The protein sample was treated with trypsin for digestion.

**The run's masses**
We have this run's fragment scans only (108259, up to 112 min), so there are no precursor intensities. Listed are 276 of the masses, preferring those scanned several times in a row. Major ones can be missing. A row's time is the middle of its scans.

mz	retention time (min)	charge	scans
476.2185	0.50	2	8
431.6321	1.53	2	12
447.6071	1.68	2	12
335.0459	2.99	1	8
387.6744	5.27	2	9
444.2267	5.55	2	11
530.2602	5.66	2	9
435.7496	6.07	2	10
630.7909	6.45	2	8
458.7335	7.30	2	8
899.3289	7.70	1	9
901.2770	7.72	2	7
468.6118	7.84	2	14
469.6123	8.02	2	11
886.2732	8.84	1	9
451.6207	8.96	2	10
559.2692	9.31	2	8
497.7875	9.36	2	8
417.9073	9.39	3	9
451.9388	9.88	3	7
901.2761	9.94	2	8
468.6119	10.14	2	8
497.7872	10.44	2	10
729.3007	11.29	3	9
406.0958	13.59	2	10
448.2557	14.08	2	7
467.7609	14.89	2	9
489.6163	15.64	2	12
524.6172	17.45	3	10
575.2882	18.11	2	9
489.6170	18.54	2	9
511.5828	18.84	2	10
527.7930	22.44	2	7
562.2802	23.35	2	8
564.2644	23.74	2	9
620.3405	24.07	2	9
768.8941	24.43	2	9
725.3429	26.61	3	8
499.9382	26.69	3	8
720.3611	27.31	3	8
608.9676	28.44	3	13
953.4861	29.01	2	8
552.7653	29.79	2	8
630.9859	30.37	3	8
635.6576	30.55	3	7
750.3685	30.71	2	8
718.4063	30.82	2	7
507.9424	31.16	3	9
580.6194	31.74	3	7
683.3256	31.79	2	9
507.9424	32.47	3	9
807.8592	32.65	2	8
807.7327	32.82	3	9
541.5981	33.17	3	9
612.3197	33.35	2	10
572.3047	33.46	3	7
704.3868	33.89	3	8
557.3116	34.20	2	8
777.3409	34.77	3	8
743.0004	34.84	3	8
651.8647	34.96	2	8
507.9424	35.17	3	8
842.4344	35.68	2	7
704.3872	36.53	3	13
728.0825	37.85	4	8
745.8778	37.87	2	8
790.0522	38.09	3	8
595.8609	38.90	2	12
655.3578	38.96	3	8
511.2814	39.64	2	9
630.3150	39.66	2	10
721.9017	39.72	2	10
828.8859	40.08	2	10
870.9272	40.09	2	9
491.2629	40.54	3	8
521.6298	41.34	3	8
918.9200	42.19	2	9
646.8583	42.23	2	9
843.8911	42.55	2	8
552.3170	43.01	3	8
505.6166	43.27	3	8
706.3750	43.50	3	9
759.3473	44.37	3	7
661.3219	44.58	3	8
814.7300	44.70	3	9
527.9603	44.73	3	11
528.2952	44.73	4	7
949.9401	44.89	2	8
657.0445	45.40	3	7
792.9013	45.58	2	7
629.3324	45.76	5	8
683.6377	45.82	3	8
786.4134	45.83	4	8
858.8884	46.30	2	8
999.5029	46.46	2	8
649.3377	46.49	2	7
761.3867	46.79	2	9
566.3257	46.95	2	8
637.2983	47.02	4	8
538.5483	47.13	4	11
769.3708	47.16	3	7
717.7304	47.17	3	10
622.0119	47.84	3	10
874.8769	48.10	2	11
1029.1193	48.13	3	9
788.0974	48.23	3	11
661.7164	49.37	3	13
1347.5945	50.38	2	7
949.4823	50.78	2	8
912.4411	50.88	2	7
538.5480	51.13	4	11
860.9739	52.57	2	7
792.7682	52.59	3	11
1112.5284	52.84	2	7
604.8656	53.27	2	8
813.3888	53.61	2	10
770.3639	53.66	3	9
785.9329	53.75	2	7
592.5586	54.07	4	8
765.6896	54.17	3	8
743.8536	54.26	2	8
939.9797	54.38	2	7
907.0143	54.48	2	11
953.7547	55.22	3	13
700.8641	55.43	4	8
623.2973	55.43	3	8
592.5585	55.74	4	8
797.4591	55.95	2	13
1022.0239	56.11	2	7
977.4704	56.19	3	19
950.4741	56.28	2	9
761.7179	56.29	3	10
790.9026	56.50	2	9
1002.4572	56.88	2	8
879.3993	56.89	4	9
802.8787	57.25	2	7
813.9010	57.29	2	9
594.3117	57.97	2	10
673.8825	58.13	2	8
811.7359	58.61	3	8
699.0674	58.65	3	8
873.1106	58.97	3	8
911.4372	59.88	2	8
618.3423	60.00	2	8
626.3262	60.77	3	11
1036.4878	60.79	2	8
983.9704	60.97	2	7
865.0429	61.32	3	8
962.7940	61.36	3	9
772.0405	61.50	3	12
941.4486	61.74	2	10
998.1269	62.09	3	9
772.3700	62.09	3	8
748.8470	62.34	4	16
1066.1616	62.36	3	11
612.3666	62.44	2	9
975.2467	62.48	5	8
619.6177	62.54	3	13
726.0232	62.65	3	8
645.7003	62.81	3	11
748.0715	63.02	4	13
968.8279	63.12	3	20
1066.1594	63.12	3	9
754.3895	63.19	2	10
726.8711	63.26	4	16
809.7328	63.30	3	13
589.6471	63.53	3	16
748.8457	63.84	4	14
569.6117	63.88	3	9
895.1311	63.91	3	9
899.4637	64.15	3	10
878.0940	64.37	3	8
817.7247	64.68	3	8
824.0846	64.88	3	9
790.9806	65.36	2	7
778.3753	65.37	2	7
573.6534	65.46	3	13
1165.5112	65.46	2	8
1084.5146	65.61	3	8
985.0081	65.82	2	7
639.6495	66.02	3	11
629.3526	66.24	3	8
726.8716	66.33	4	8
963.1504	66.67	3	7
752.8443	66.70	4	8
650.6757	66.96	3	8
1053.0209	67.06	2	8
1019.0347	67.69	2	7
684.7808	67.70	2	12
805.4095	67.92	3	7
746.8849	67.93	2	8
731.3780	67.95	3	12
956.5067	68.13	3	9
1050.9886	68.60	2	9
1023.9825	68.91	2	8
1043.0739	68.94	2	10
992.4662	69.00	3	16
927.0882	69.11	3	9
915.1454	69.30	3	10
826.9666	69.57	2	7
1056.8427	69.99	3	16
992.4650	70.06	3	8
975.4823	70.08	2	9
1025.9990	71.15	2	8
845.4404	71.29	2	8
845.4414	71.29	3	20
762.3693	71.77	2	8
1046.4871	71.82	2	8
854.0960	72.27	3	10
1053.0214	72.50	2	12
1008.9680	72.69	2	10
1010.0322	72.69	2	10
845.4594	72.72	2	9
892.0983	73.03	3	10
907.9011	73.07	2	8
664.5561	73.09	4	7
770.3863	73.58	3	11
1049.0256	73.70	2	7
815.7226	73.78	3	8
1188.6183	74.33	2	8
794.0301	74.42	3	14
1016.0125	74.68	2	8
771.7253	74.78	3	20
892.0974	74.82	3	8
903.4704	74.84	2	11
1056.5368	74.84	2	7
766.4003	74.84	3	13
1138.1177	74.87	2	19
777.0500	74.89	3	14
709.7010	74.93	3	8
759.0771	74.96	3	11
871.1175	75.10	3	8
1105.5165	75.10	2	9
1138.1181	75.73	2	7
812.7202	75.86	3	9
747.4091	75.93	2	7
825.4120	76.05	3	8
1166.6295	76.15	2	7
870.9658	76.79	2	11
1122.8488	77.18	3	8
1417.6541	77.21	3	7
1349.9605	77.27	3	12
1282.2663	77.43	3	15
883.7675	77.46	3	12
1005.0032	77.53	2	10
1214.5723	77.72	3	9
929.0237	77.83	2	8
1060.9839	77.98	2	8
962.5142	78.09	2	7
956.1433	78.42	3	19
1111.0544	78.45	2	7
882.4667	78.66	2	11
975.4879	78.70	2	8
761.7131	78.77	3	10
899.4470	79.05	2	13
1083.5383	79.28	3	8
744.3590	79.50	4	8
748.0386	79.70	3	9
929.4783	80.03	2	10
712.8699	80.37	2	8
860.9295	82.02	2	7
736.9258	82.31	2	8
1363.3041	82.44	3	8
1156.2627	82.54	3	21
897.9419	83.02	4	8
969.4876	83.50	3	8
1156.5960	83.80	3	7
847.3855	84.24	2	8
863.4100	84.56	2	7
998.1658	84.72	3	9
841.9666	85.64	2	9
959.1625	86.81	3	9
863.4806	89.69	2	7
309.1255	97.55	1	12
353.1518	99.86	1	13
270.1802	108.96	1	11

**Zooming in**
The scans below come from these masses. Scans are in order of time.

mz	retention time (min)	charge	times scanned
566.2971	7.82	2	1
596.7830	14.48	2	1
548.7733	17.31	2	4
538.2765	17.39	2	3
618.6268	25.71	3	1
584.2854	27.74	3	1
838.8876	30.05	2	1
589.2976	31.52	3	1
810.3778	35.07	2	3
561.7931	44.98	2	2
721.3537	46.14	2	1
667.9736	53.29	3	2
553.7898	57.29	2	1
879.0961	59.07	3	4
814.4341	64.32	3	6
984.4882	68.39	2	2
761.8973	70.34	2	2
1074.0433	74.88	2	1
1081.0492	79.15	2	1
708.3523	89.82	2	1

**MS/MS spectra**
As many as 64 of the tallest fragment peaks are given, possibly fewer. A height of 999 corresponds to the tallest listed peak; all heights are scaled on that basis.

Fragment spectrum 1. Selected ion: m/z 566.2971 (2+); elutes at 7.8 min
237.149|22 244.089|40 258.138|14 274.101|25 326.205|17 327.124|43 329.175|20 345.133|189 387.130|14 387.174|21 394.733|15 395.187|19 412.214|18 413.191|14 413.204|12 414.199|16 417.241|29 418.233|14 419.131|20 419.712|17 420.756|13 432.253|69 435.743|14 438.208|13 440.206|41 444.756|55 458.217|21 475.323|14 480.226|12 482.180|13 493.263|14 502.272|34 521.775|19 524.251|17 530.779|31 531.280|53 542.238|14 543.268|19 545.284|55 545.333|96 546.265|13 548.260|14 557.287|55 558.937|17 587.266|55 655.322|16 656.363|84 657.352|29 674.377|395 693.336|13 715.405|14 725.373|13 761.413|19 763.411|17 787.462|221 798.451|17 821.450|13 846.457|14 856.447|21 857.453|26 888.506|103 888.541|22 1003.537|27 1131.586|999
Best match: AGDTIEIREK - very high, 99%
Peak labels:
244.089,b3
258.138,y2-H2O
274.101,internal GDT
327.124,b4-H2O
329.175,y5-NH3^2+
345.133,b4
419.712,b8-H2O^2+
432.253,y3
440.206,b5-H2O
444.756,y7^2+
458.217,b5
493.263,y8-H2O^2+
502.272,y8^2+
521.775,y9-H2O^2+
530.779,y9^2+
545.333,y4
557.287,p-H2O^2+
587.266,b6
656.363,y5-H2O
657.352,y5-NH3
674.377,y5
787.462,y6
856.447,b8
888.506,y7
1003.537,y8
1131.586,p

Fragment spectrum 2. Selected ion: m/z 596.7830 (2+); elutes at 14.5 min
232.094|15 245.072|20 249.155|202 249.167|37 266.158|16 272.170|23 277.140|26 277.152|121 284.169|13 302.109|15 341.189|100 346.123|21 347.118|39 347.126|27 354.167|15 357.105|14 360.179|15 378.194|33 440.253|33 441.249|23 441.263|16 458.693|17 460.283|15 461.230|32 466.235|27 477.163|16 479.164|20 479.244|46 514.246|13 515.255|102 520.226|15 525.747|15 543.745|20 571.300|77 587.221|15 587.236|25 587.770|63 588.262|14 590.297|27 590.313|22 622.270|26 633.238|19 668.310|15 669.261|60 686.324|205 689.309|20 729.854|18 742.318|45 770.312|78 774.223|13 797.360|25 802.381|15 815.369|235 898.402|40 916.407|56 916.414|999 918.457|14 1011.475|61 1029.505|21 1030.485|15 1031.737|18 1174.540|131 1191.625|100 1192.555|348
Best match: YITEDMVGHK - very high, 99%
Peak labels:
249.155,a2
266.158,y2-H2O
277.152,b2
284.169,y2
341.189,y3
346.123,internal TED
378.194,b3
440.253,y4
477.163,internal TEDM
515.255,y9^2+
571.300,y5
587.770,p-H2O^2+
588.262,p-NH3^2+
622.270,b5
668.310,y6-H2O
686.324,y6
797.360,y7-H2O
815.369,y7
898.402,y8-H2O
916.414,y8
1011.475,y9-H2O
1029.505,y9
1192.555,p

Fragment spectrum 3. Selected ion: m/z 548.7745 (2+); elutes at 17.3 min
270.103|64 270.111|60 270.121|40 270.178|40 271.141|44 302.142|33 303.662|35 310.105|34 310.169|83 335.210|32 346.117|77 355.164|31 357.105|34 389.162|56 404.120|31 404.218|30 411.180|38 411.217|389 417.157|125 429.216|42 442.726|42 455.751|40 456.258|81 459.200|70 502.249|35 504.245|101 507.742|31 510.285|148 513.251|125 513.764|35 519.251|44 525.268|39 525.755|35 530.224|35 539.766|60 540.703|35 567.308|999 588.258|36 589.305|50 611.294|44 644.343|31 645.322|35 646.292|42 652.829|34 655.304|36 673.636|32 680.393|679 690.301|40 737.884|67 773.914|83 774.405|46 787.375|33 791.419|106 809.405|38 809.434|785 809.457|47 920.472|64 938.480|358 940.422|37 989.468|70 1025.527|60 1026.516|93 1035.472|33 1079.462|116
Best match: ASEELGVTYK - very high, 99%
Peak labels:
270.111,b3-H2O
270.178,internal LGV
310.169,y2
389.162,a4
411.217,y3
417.157,b4
459.200,internal SEEL
504.245,y9-H2O^2+
510.285,y4
513.251,y9^2+
539.766,p-H2O^2+
567.308,y5
680.393,y6
787.375,b8
791.419,y7-H2O
809.434,y7
920.472,y8-H2O
938.480,y8
1025.527,y9

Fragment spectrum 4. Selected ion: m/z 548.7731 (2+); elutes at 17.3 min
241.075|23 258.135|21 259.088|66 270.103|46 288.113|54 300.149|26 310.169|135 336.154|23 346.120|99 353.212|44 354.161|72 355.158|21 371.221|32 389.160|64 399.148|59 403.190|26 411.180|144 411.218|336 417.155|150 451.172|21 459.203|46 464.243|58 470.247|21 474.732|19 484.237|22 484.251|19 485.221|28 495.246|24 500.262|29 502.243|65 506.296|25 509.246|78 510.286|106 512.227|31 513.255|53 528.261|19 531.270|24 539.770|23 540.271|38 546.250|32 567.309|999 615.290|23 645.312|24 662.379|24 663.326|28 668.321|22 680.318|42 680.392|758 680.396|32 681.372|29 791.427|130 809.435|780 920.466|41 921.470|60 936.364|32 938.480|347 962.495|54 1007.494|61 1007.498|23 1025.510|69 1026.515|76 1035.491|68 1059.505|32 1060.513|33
Same precursor as scan 3 and at about the same time. The peaks in common include scan 3's y3, y4, y5, y6, y7, y8, y9 and y9^2+.
Best match: ASEELGVTYK - very high, 99%
Peak labels:
270.103,b3-H2O
288.113,b3
310.169,y2
346.120,internal SEE
399.148,b4-H2O
411.218,y3
417.155,b4
459.203,internal SEEL
510.286,y4
512.227,b5-H2O
513.255,y9^2+
539.770,p-H2O^2+
540.271,p-NH3^2+
567.309,y5
662.379,y6-H2O
668.321,b7-H2O
680.396,y6
791.427,y7-H2O
809.435,y7
920.466,y8-H2O
938.480,y8
1007.498,y9-H2O
1025.510,y9
1026.515,y9 M+1

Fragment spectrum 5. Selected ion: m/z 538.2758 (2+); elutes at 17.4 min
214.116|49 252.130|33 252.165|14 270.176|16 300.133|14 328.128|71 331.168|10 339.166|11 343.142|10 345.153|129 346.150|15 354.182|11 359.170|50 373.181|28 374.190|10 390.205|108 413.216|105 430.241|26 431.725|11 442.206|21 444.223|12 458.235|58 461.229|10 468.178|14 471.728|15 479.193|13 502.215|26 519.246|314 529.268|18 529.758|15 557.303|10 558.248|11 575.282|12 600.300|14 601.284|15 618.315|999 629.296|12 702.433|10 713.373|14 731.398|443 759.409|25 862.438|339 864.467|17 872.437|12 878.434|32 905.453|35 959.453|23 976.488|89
Best match: VNMIVENTR - very high, 99%
Peak labels:
214.116,b2
328.128,b3-NH3
345.153,b3
359.170,internal NMI
373.181,y3-NH3
390.205,y3
430.241,a4
431.725,y7^2+
458.235,b4
502.215,y4-NH3
519.246,y4
529.268,p-H2O^2+
529.758,p-NH3^2+
557.303,b5
600.300,y5-H2O
601.284,y5-NH3
618.315,y5
731.398,y6
862.438,y7
959.453,y8-NH3
976.488,y8

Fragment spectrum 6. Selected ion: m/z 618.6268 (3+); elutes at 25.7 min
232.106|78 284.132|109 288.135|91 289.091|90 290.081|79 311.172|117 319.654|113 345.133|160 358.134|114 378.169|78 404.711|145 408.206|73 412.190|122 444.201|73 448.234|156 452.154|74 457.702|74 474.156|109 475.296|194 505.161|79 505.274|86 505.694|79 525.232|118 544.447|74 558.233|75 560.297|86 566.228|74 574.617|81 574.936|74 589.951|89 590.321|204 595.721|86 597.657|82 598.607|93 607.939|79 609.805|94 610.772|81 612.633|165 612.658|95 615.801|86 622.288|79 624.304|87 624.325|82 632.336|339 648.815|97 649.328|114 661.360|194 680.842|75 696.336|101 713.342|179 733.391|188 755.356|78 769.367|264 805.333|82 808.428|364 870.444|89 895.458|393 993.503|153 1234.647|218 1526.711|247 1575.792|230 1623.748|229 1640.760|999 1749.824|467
Best match: NVNTEC(+57.02)QLSFADATRK - very high, 99%
Peak labels:
448.234,y8^2+
475.296,y4
560.297,y10-NH3^2+
590.321,y5
648.815,y11^2+
661.360,y6
713.342,y12^2+
755.356,y13-NH3^2+
808.428,y7
895.458,y8
1526.711,y13
1623.748,y14-NH3
1640.760,y14

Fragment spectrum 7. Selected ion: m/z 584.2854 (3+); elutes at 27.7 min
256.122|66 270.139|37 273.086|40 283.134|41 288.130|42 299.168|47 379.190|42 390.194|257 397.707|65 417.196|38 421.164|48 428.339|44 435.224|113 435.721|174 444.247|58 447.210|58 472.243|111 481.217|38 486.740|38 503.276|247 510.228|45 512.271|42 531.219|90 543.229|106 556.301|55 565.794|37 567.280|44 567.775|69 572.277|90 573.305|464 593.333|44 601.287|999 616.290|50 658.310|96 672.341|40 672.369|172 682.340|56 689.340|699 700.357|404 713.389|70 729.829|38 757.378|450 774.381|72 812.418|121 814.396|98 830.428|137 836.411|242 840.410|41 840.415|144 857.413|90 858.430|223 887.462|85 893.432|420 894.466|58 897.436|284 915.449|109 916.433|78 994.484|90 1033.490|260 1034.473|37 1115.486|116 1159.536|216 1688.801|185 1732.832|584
Best match: VRESEVGTGFDALNEK - very high, 99%
Peak labels:
299.168,internal ALN
379.190,b7^2+
390.194,y3
447.210,y8^2+
472.243,b4
503.276,y4
556.301,y5-H2O
567.280,y11-NH3^2+
601.287,b5
616.290,b12-NH3^2+
672.341,b13-H2O^2+
682.340,b6-H2O
689.340,y6
700.357,b6
729.829,b14-NH3^2+
757.378,b7
830.428,a8
836.411,y7
840.415,b8-H2O
858.430,b8
893.432,y8
897.436,b9-H2O
915.449,b9
994.484,y9
1033.490,y10-H2O
1034.473,y10-NH3
1159.536,b11-H2O

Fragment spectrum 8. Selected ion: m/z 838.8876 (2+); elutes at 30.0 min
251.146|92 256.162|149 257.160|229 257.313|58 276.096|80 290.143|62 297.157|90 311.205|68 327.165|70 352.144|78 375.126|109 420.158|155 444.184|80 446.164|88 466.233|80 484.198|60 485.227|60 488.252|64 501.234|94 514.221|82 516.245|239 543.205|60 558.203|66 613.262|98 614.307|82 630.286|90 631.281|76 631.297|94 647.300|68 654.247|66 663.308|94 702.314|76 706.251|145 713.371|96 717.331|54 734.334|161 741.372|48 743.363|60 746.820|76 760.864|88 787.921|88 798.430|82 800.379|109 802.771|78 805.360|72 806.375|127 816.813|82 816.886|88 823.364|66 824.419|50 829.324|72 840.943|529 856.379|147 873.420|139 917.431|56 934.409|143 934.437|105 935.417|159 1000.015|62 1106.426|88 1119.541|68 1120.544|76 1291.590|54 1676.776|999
Best match: ALAMENLEASAD(+57.02)EQK - very low, 35%; or ALAMENLEASADE(+57.02)QK - very low, 35%
The site of the modification is ambiguous.
Peak labels, assuming the first:
256.162,b3
257.160,y2-H2O
488.252,a5
516.245,b5
613.262,b6-NH3
630.286,b6
647.300,y5
702.314,y12-H2O^2+
734.334,y6
743.363,b7
746.820,y13^2+
805.360,y7
934.409,y8
935.417,y8 M+1

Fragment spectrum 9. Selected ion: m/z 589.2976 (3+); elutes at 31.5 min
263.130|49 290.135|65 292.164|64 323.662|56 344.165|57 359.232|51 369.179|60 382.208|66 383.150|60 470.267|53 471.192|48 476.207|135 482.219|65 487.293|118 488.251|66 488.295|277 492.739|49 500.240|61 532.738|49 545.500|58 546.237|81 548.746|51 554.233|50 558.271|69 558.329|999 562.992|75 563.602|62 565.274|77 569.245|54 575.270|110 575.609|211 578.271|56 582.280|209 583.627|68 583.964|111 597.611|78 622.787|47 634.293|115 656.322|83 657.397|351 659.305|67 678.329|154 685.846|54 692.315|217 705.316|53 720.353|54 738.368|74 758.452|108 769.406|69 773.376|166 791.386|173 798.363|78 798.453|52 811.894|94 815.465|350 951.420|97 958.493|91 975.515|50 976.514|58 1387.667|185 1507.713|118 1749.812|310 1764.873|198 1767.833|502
Best match: YKSPDTVC(+57.02)GTVAQIAR - very high, 99%
Peak labels:
292.164,b2
359.232,y3
470.267,y4-NH3
476.207,b8^2+
487.293,y4
488.251,y9^2+
546.237,b10-H2O^2+
558.329,y5
583.627,p-NH3^3+
583.964,p-NH3^3+ M+1
657.397,y6
685.846,y13-NH3^2+
692.315,b6
758.452,y7
773.376,b7-H2O
791.386,b7
798.453,y8-NH3
815.465,y8
951.420,b8
1387.667,y13

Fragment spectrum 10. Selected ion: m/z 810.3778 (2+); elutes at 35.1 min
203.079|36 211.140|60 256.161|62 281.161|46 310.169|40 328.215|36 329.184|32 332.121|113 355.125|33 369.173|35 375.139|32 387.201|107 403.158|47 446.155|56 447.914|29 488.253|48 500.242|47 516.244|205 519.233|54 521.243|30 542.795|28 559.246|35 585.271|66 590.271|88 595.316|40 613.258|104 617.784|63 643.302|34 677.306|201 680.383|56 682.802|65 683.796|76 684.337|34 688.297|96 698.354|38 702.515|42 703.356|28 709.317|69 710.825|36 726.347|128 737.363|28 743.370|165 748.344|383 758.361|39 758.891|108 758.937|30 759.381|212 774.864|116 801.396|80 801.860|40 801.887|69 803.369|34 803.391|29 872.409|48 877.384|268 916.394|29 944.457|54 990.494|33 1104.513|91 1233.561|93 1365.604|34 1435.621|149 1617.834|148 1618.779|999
Best match: ALAMENLEASADEQK - very high, 99%
Peak labels:
256.161,b3
387.201,b4
488.253,a5
516.244,b5
519.233,y4
590.271,y5
613.258,b6-NH3
677.306,y6
682.802,y12^2+
709.317,y13-H2O^2+
726.347,b7-NH3
743.370,b7
748.344,y7
774.864,y14^2+
801.860,p-NH3^2+
872.409,b8
877.384,y8
1104.513,y10
1233.561,y11
1435.621,y13

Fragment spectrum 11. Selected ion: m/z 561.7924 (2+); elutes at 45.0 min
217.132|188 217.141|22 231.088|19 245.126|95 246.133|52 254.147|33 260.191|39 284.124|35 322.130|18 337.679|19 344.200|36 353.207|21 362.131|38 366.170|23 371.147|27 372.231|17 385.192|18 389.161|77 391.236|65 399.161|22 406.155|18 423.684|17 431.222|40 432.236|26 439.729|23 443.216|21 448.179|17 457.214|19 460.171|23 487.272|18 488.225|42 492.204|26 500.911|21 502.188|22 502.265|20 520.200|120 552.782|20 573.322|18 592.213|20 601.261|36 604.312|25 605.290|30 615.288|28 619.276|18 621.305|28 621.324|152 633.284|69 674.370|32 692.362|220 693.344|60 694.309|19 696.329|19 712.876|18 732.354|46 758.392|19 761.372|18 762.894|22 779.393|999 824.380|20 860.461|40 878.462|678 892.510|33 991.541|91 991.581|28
Best match: MLVSATEMLK - very high, 99%
Peak labels:
217.132,a2
260.191,y2
337.679,y6-H2O^2+
344.200,b3
391.236,y3
431.222,y8-NH3^2+
439.729,y8^2+
487.272,y9-H2O^2+
502.265,b5
552.782,p-H2O^2+
621.324,y5
692.362,y6
732.354,b7
761.372,y7-H2O
779.393,y7
860.461,y8-H2O
878.462,y8
991.541,y9

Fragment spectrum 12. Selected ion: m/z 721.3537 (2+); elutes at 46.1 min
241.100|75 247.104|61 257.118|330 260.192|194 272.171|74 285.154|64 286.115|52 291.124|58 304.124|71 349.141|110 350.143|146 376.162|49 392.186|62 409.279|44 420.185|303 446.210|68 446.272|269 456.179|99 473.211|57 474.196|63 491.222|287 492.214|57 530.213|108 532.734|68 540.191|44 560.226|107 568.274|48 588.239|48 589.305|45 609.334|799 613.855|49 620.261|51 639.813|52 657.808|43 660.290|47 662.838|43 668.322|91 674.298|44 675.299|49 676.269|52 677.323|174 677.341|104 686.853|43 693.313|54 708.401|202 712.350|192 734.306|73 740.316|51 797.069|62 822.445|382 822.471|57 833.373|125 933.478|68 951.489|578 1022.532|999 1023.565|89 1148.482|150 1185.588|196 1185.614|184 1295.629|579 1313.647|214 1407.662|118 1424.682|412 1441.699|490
Best match: AGQYAENVYWLK - very high, 99%
Peak labels:
260.192,y2
420.185,b4
446.272,y3
473.211,b5-H2O
474.196,b5-NH3
491.222,b5
609.334,y4
620.261,b6
677.323,y11-NH3^2+
708.401,y5
712.350,p-H2O^2+
734.306,b7
822.445,y6
833.373,b8
933.478,y7-H2O
951.489,y7
1022.532,y8
1185.588,y9
1295.629,y10-H2O
1313.647,y10
1441.699,p

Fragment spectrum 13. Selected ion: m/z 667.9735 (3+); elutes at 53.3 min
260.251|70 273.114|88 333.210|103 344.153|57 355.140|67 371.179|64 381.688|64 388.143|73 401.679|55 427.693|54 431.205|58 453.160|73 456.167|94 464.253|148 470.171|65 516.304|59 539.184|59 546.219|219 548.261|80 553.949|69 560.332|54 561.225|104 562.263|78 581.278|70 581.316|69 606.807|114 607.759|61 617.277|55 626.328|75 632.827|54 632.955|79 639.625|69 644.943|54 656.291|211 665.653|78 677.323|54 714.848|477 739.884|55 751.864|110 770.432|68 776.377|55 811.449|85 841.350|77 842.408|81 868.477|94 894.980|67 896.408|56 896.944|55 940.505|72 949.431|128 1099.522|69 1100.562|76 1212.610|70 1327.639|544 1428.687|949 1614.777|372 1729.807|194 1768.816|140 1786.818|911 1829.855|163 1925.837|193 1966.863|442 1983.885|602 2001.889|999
Best match: SQGDWTDLC(+57.02)AGPHLMSVK - very high, 99%
Peak labels:
273.114,b3
333.210,y3
388.143,b4
464.253,y4
606.807,y11^2+
714.848,y13^2+
811.449,y7
868.477,y8
949.431,y17-NH3^2+
1099.522,y10
1212.610,y11
1327.639,y12
1428.687,y13
1614.777,y14
1729.807,y15
1768.816,y16-H2O
1786.818,y16

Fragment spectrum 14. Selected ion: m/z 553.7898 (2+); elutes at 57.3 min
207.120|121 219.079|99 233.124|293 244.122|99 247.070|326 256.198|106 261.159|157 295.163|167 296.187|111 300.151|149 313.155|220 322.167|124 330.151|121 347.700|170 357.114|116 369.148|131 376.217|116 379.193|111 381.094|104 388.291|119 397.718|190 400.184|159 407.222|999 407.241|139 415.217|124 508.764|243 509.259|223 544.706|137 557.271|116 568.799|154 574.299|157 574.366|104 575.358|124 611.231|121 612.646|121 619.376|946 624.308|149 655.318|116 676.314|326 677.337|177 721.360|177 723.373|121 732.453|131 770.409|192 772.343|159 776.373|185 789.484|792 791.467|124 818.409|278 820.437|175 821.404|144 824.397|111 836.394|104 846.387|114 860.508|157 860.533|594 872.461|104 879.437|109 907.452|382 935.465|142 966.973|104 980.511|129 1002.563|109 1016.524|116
Best match: DMAGLLVPYK - very high, 99%
Peak labels:
219.079,a2
247.070,b2
357.114,b4-H2O
407.222,y3
619.376,y5
732.453,y6
789.484,y7
860.533,y8

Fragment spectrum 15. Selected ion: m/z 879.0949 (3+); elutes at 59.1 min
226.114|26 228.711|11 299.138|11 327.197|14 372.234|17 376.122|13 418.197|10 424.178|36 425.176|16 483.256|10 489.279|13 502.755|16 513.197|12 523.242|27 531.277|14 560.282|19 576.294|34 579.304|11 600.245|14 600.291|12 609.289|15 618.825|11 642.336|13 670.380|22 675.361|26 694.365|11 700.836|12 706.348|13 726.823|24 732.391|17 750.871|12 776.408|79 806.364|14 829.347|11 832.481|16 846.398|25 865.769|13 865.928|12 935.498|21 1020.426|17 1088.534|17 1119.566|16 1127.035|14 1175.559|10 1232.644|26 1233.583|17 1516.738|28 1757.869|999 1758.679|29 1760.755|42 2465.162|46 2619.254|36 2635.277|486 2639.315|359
Best match: VAVNFGKENEEWLDDITVDDAKK - high, 90%
Peak labels:
502.755,y9^2+
560.282,y10^2+
576.294,y5
600.291,b11-H2O^2+
609.289,b11^2+
675.361,y6
776.408,y7
1088.534,b10
1119.566,y10
1232.644,y11
1516.738,b13
2465.162,y21
2635.277,p

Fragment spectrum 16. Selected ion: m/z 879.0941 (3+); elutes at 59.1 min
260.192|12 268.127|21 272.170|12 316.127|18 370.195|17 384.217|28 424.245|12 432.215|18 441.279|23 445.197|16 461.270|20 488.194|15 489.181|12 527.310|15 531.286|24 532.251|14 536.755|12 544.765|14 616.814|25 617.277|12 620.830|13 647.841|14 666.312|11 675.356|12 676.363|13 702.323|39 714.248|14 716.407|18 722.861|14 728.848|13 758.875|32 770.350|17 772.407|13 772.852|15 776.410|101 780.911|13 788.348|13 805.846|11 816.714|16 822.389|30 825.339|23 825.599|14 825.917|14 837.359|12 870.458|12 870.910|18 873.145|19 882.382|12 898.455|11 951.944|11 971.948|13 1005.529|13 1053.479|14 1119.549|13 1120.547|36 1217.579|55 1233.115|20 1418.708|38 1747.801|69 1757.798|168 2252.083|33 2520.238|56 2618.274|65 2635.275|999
The same precursor as scan 15 and at about the same time. Shared peaks include scan 15's y6, y7 and y10.
Best match: VAVNFGKENEEWLDDITVDDAKK - very high, 99%
Peak labels:
384.217,b4
461.270,y4
531.286,b5
544.765,b10^2+
616.814,y11^2+
675.356,y6
702.323,b12^2+
716.407,b7
758.875,b13^2+
776.410,y7
822.389,y21^3+
951.944,y16-NH3^2+
971.948,b17-H2O^2+
1119.549,y10
1217.579,b11
1233.115,y21^2+
1418.708,y12
2252.083,y19
2635.275,p

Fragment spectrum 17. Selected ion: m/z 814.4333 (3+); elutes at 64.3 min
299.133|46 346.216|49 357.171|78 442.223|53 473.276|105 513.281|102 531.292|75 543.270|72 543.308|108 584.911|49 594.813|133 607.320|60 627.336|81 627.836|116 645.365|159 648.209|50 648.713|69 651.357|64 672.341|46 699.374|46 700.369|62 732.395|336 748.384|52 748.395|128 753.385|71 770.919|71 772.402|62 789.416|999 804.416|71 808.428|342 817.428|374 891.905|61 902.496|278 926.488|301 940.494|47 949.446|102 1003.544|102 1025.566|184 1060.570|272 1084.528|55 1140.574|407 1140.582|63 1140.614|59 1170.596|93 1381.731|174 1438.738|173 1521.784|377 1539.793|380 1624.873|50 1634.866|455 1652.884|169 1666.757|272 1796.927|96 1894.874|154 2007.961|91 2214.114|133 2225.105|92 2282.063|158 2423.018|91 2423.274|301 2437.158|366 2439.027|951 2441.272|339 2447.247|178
Best match: GIDAKDVNIVDIQGTIGSTAQIGR - very high, 99%
Peak labels:
357.171,b4
442.223,internal DVNI
473.276,y4
513.281,b10^2+
594.813,y12^2+
627.336,b12^2+
627.836,b12^2+ M+1
645.365,y6
651.357,y13^2+
699.374,b7
700.369,y14-NH3^2+
732.395,y7
789.416,y8
808.428,p-H2O^3+
902.496,y9
926.488,b9
940.494,b19-H2O^2+
1003.544,y10
1025.566,b10
1060.570,y11
1140.582,b11
1381.731,b13
1438.738,b14
1521.784,b15-H2O
1539.793,b15
1624.873,a16
1634.866,b16-H2O
1652.884,b16
1796.927,b18
2441.272,p

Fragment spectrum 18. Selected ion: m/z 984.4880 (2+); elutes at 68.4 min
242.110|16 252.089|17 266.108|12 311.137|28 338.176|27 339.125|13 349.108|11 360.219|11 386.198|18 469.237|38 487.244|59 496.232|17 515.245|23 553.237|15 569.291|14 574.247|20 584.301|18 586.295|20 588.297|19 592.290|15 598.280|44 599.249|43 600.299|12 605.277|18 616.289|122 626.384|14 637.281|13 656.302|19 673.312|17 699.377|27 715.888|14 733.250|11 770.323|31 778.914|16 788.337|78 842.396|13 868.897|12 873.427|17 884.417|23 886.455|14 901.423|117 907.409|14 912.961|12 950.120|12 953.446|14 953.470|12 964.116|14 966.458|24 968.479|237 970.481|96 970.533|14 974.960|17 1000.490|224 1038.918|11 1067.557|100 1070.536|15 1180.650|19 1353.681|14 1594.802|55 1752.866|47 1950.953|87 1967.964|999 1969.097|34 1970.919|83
Best match: TNGTLEGDIVPGDITFYR - very high, 99%
Peak labels:
338.176,y2
386.198,internal NGTL
469.237,b5-H2O
487.244,b5
586.295,y4
588.297,a6
598.280,b6-H2O
616.289,b6
673.312,b7
699.377,y5
770.323,b8-H2O
788.337,b8
873.427,a9
901.423,b9
968.479,y8
1000.490,b10
1067.557,y9
1594.802,y14
1752.866,y16
1967.964,p

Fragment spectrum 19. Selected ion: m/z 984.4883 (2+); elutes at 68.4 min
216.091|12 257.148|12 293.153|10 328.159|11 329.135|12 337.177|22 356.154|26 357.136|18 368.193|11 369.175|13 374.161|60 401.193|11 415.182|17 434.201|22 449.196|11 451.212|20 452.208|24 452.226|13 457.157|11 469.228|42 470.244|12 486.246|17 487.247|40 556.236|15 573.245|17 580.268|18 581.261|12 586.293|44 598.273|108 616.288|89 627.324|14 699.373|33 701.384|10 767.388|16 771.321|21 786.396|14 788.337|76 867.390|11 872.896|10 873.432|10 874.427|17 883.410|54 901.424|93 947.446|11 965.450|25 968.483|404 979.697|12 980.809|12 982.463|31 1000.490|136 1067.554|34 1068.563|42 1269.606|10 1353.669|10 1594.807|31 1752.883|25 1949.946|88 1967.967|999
Same precursor as scan 18 and at about the same time. Recurring here: scan 18's b9, b10, y4, y5, y8, y9, y14 and y16.
Best match: TNGTLEGDIVPGDITFYR - very high, 99%
Peak labels:
356.154,b4-H2O
357.136,b4-NH3
369.175,internal VPGD
374.161,b4
415.182,internal LEGD
487.247,b5
586.293,y4
598.273,b6-H2O
616.288,b6
699.373,y5
771.321,b8-NH3
788.337,b8
873.432,a9
883.410,b9-H2O
901.424,b9
968.483,y8
1000.490,b10
1067.554,y9
1068.563,y9 M+1
1269.606,b13
1594.807,y14
1752.883,y16
1967.967,p

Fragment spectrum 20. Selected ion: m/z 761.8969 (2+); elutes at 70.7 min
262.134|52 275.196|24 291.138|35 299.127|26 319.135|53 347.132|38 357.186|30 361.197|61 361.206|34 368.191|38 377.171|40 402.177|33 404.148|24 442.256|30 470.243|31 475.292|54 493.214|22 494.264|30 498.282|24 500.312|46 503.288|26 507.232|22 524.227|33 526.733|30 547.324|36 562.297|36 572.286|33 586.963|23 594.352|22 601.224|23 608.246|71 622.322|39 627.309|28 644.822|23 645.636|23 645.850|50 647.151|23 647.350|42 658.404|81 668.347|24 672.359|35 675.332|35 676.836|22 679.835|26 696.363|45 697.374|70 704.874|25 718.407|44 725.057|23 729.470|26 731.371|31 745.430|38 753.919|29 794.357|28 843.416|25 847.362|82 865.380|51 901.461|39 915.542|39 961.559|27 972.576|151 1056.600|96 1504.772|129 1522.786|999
Best match: MTGGGFGGSIIALVDK - high, 90%
Peak labels:
262.134,y2
347.132,b4
361.206,y3
404.148,b5
608.246,b7
645.850,y14^2+
658.404,y6
696.363,y15^2+
847.362,b10-H2O
865.380,b10
915.542,y9
972.576,y10
1522.786,p

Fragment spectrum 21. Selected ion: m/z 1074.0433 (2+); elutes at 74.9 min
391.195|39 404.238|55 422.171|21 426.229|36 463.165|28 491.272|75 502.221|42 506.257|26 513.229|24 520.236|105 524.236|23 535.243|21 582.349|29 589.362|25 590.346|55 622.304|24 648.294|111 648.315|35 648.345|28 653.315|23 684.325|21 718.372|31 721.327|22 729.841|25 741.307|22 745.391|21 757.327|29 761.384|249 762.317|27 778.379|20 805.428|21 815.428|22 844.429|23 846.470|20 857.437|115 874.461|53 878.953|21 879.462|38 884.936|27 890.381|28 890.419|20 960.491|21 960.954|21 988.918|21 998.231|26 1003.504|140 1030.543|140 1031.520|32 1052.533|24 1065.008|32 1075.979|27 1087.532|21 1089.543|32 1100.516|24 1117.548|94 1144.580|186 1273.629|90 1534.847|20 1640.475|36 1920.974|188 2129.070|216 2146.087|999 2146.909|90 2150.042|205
Best match: NIYEQLLENPDEVVSGTVK - very high, 99%
Peak labels:
391.195,b3
502.221,b4-H2O
520.236,b4
590.346,y6
648.294,b5
761.384,b6
805.428,y15-H2O^2+
846.470,a7
857.437,b7-NH3
874.461,b7
878.953,y16^2+
879.462,y16^2+ M+1
960.491,y17^2+
1003.504,b8
1030.543,y10
1100.516,b9-NH3
1117.548,b9
1144.580,y11
1273.629,y12

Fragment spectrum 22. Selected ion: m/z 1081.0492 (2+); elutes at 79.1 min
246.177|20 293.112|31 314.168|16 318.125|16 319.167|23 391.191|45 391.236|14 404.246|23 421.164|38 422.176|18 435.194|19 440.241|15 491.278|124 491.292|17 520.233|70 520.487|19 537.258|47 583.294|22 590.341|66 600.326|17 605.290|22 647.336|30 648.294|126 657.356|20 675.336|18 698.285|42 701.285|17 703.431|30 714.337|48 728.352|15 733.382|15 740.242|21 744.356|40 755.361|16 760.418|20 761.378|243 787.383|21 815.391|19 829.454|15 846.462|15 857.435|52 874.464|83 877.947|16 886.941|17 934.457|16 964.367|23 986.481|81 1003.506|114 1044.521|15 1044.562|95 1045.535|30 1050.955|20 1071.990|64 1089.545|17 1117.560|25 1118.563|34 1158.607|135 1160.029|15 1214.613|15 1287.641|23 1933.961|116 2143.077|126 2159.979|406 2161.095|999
Best match: none found

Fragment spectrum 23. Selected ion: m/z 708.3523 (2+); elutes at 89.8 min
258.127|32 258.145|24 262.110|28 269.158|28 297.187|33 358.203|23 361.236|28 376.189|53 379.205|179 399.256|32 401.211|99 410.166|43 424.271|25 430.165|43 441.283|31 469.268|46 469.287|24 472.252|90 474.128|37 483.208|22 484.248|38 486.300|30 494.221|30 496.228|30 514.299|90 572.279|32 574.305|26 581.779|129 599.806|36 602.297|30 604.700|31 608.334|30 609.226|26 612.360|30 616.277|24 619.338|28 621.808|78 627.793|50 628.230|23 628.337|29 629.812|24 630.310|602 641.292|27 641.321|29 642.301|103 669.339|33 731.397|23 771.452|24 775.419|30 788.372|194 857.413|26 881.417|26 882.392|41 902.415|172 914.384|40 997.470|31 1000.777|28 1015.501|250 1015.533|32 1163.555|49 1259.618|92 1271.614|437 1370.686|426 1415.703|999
Best match: (+57.02)-VPFINFFDGFR - high, 90%
Peak labels:
379.205,y3
401.211,b3
410.166,internal FFD
472.252,internal PFIN
514.299,b4
581.779,y9^2+
621.808,y10-NH3^2+
628.337,b5
630.310,y10^2+
641.292,y5
775.419,b6
788.372,y6
902.415,y7
997.470,y8-H2O
1015.501,y8
1259.618,y10
1415.703,p

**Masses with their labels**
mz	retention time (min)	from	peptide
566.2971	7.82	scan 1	AGDTIEIREK
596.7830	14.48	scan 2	YITEDMVGHK
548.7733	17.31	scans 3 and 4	ASEELGVTYK
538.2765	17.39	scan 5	VNMIVENTR
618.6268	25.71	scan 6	NVNTEC(+57.02)QLSFADATRK
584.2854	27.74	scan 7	VRESEVGTGFDALNEK
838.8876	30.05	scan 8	ALAMENLEASAD(+57.02)EQK (only a guess)
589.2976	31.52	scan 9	YKSPDTVC(+57.02)GTVAQIAR
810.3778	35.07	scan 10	ALAMENLEASADEQK
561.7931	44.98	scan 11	MLVSATEMLK
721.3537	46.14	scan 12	AGQYAENVYWLK
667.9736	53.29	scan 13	SQGDWTDLC(+57.02)AGPHLMSVK
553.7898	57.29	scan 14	DMAGLLVPYK
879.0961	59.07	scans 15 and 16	VAVNFGKENEEWLDDITVDDAKK
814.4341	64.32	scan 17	GIDAKDVNIVDIQGTIGSTAQIGR
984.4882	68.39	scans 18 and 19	TNGTLEGDIVPGDITFYR
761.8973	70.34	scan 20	MTGGGFGGSIIALVDK
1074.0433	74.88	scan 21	NIYEQLLENPDEVVSGTVK
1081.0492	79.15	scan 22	not assigned
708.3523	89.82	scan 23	(+57.02)-VPFINFFDGFR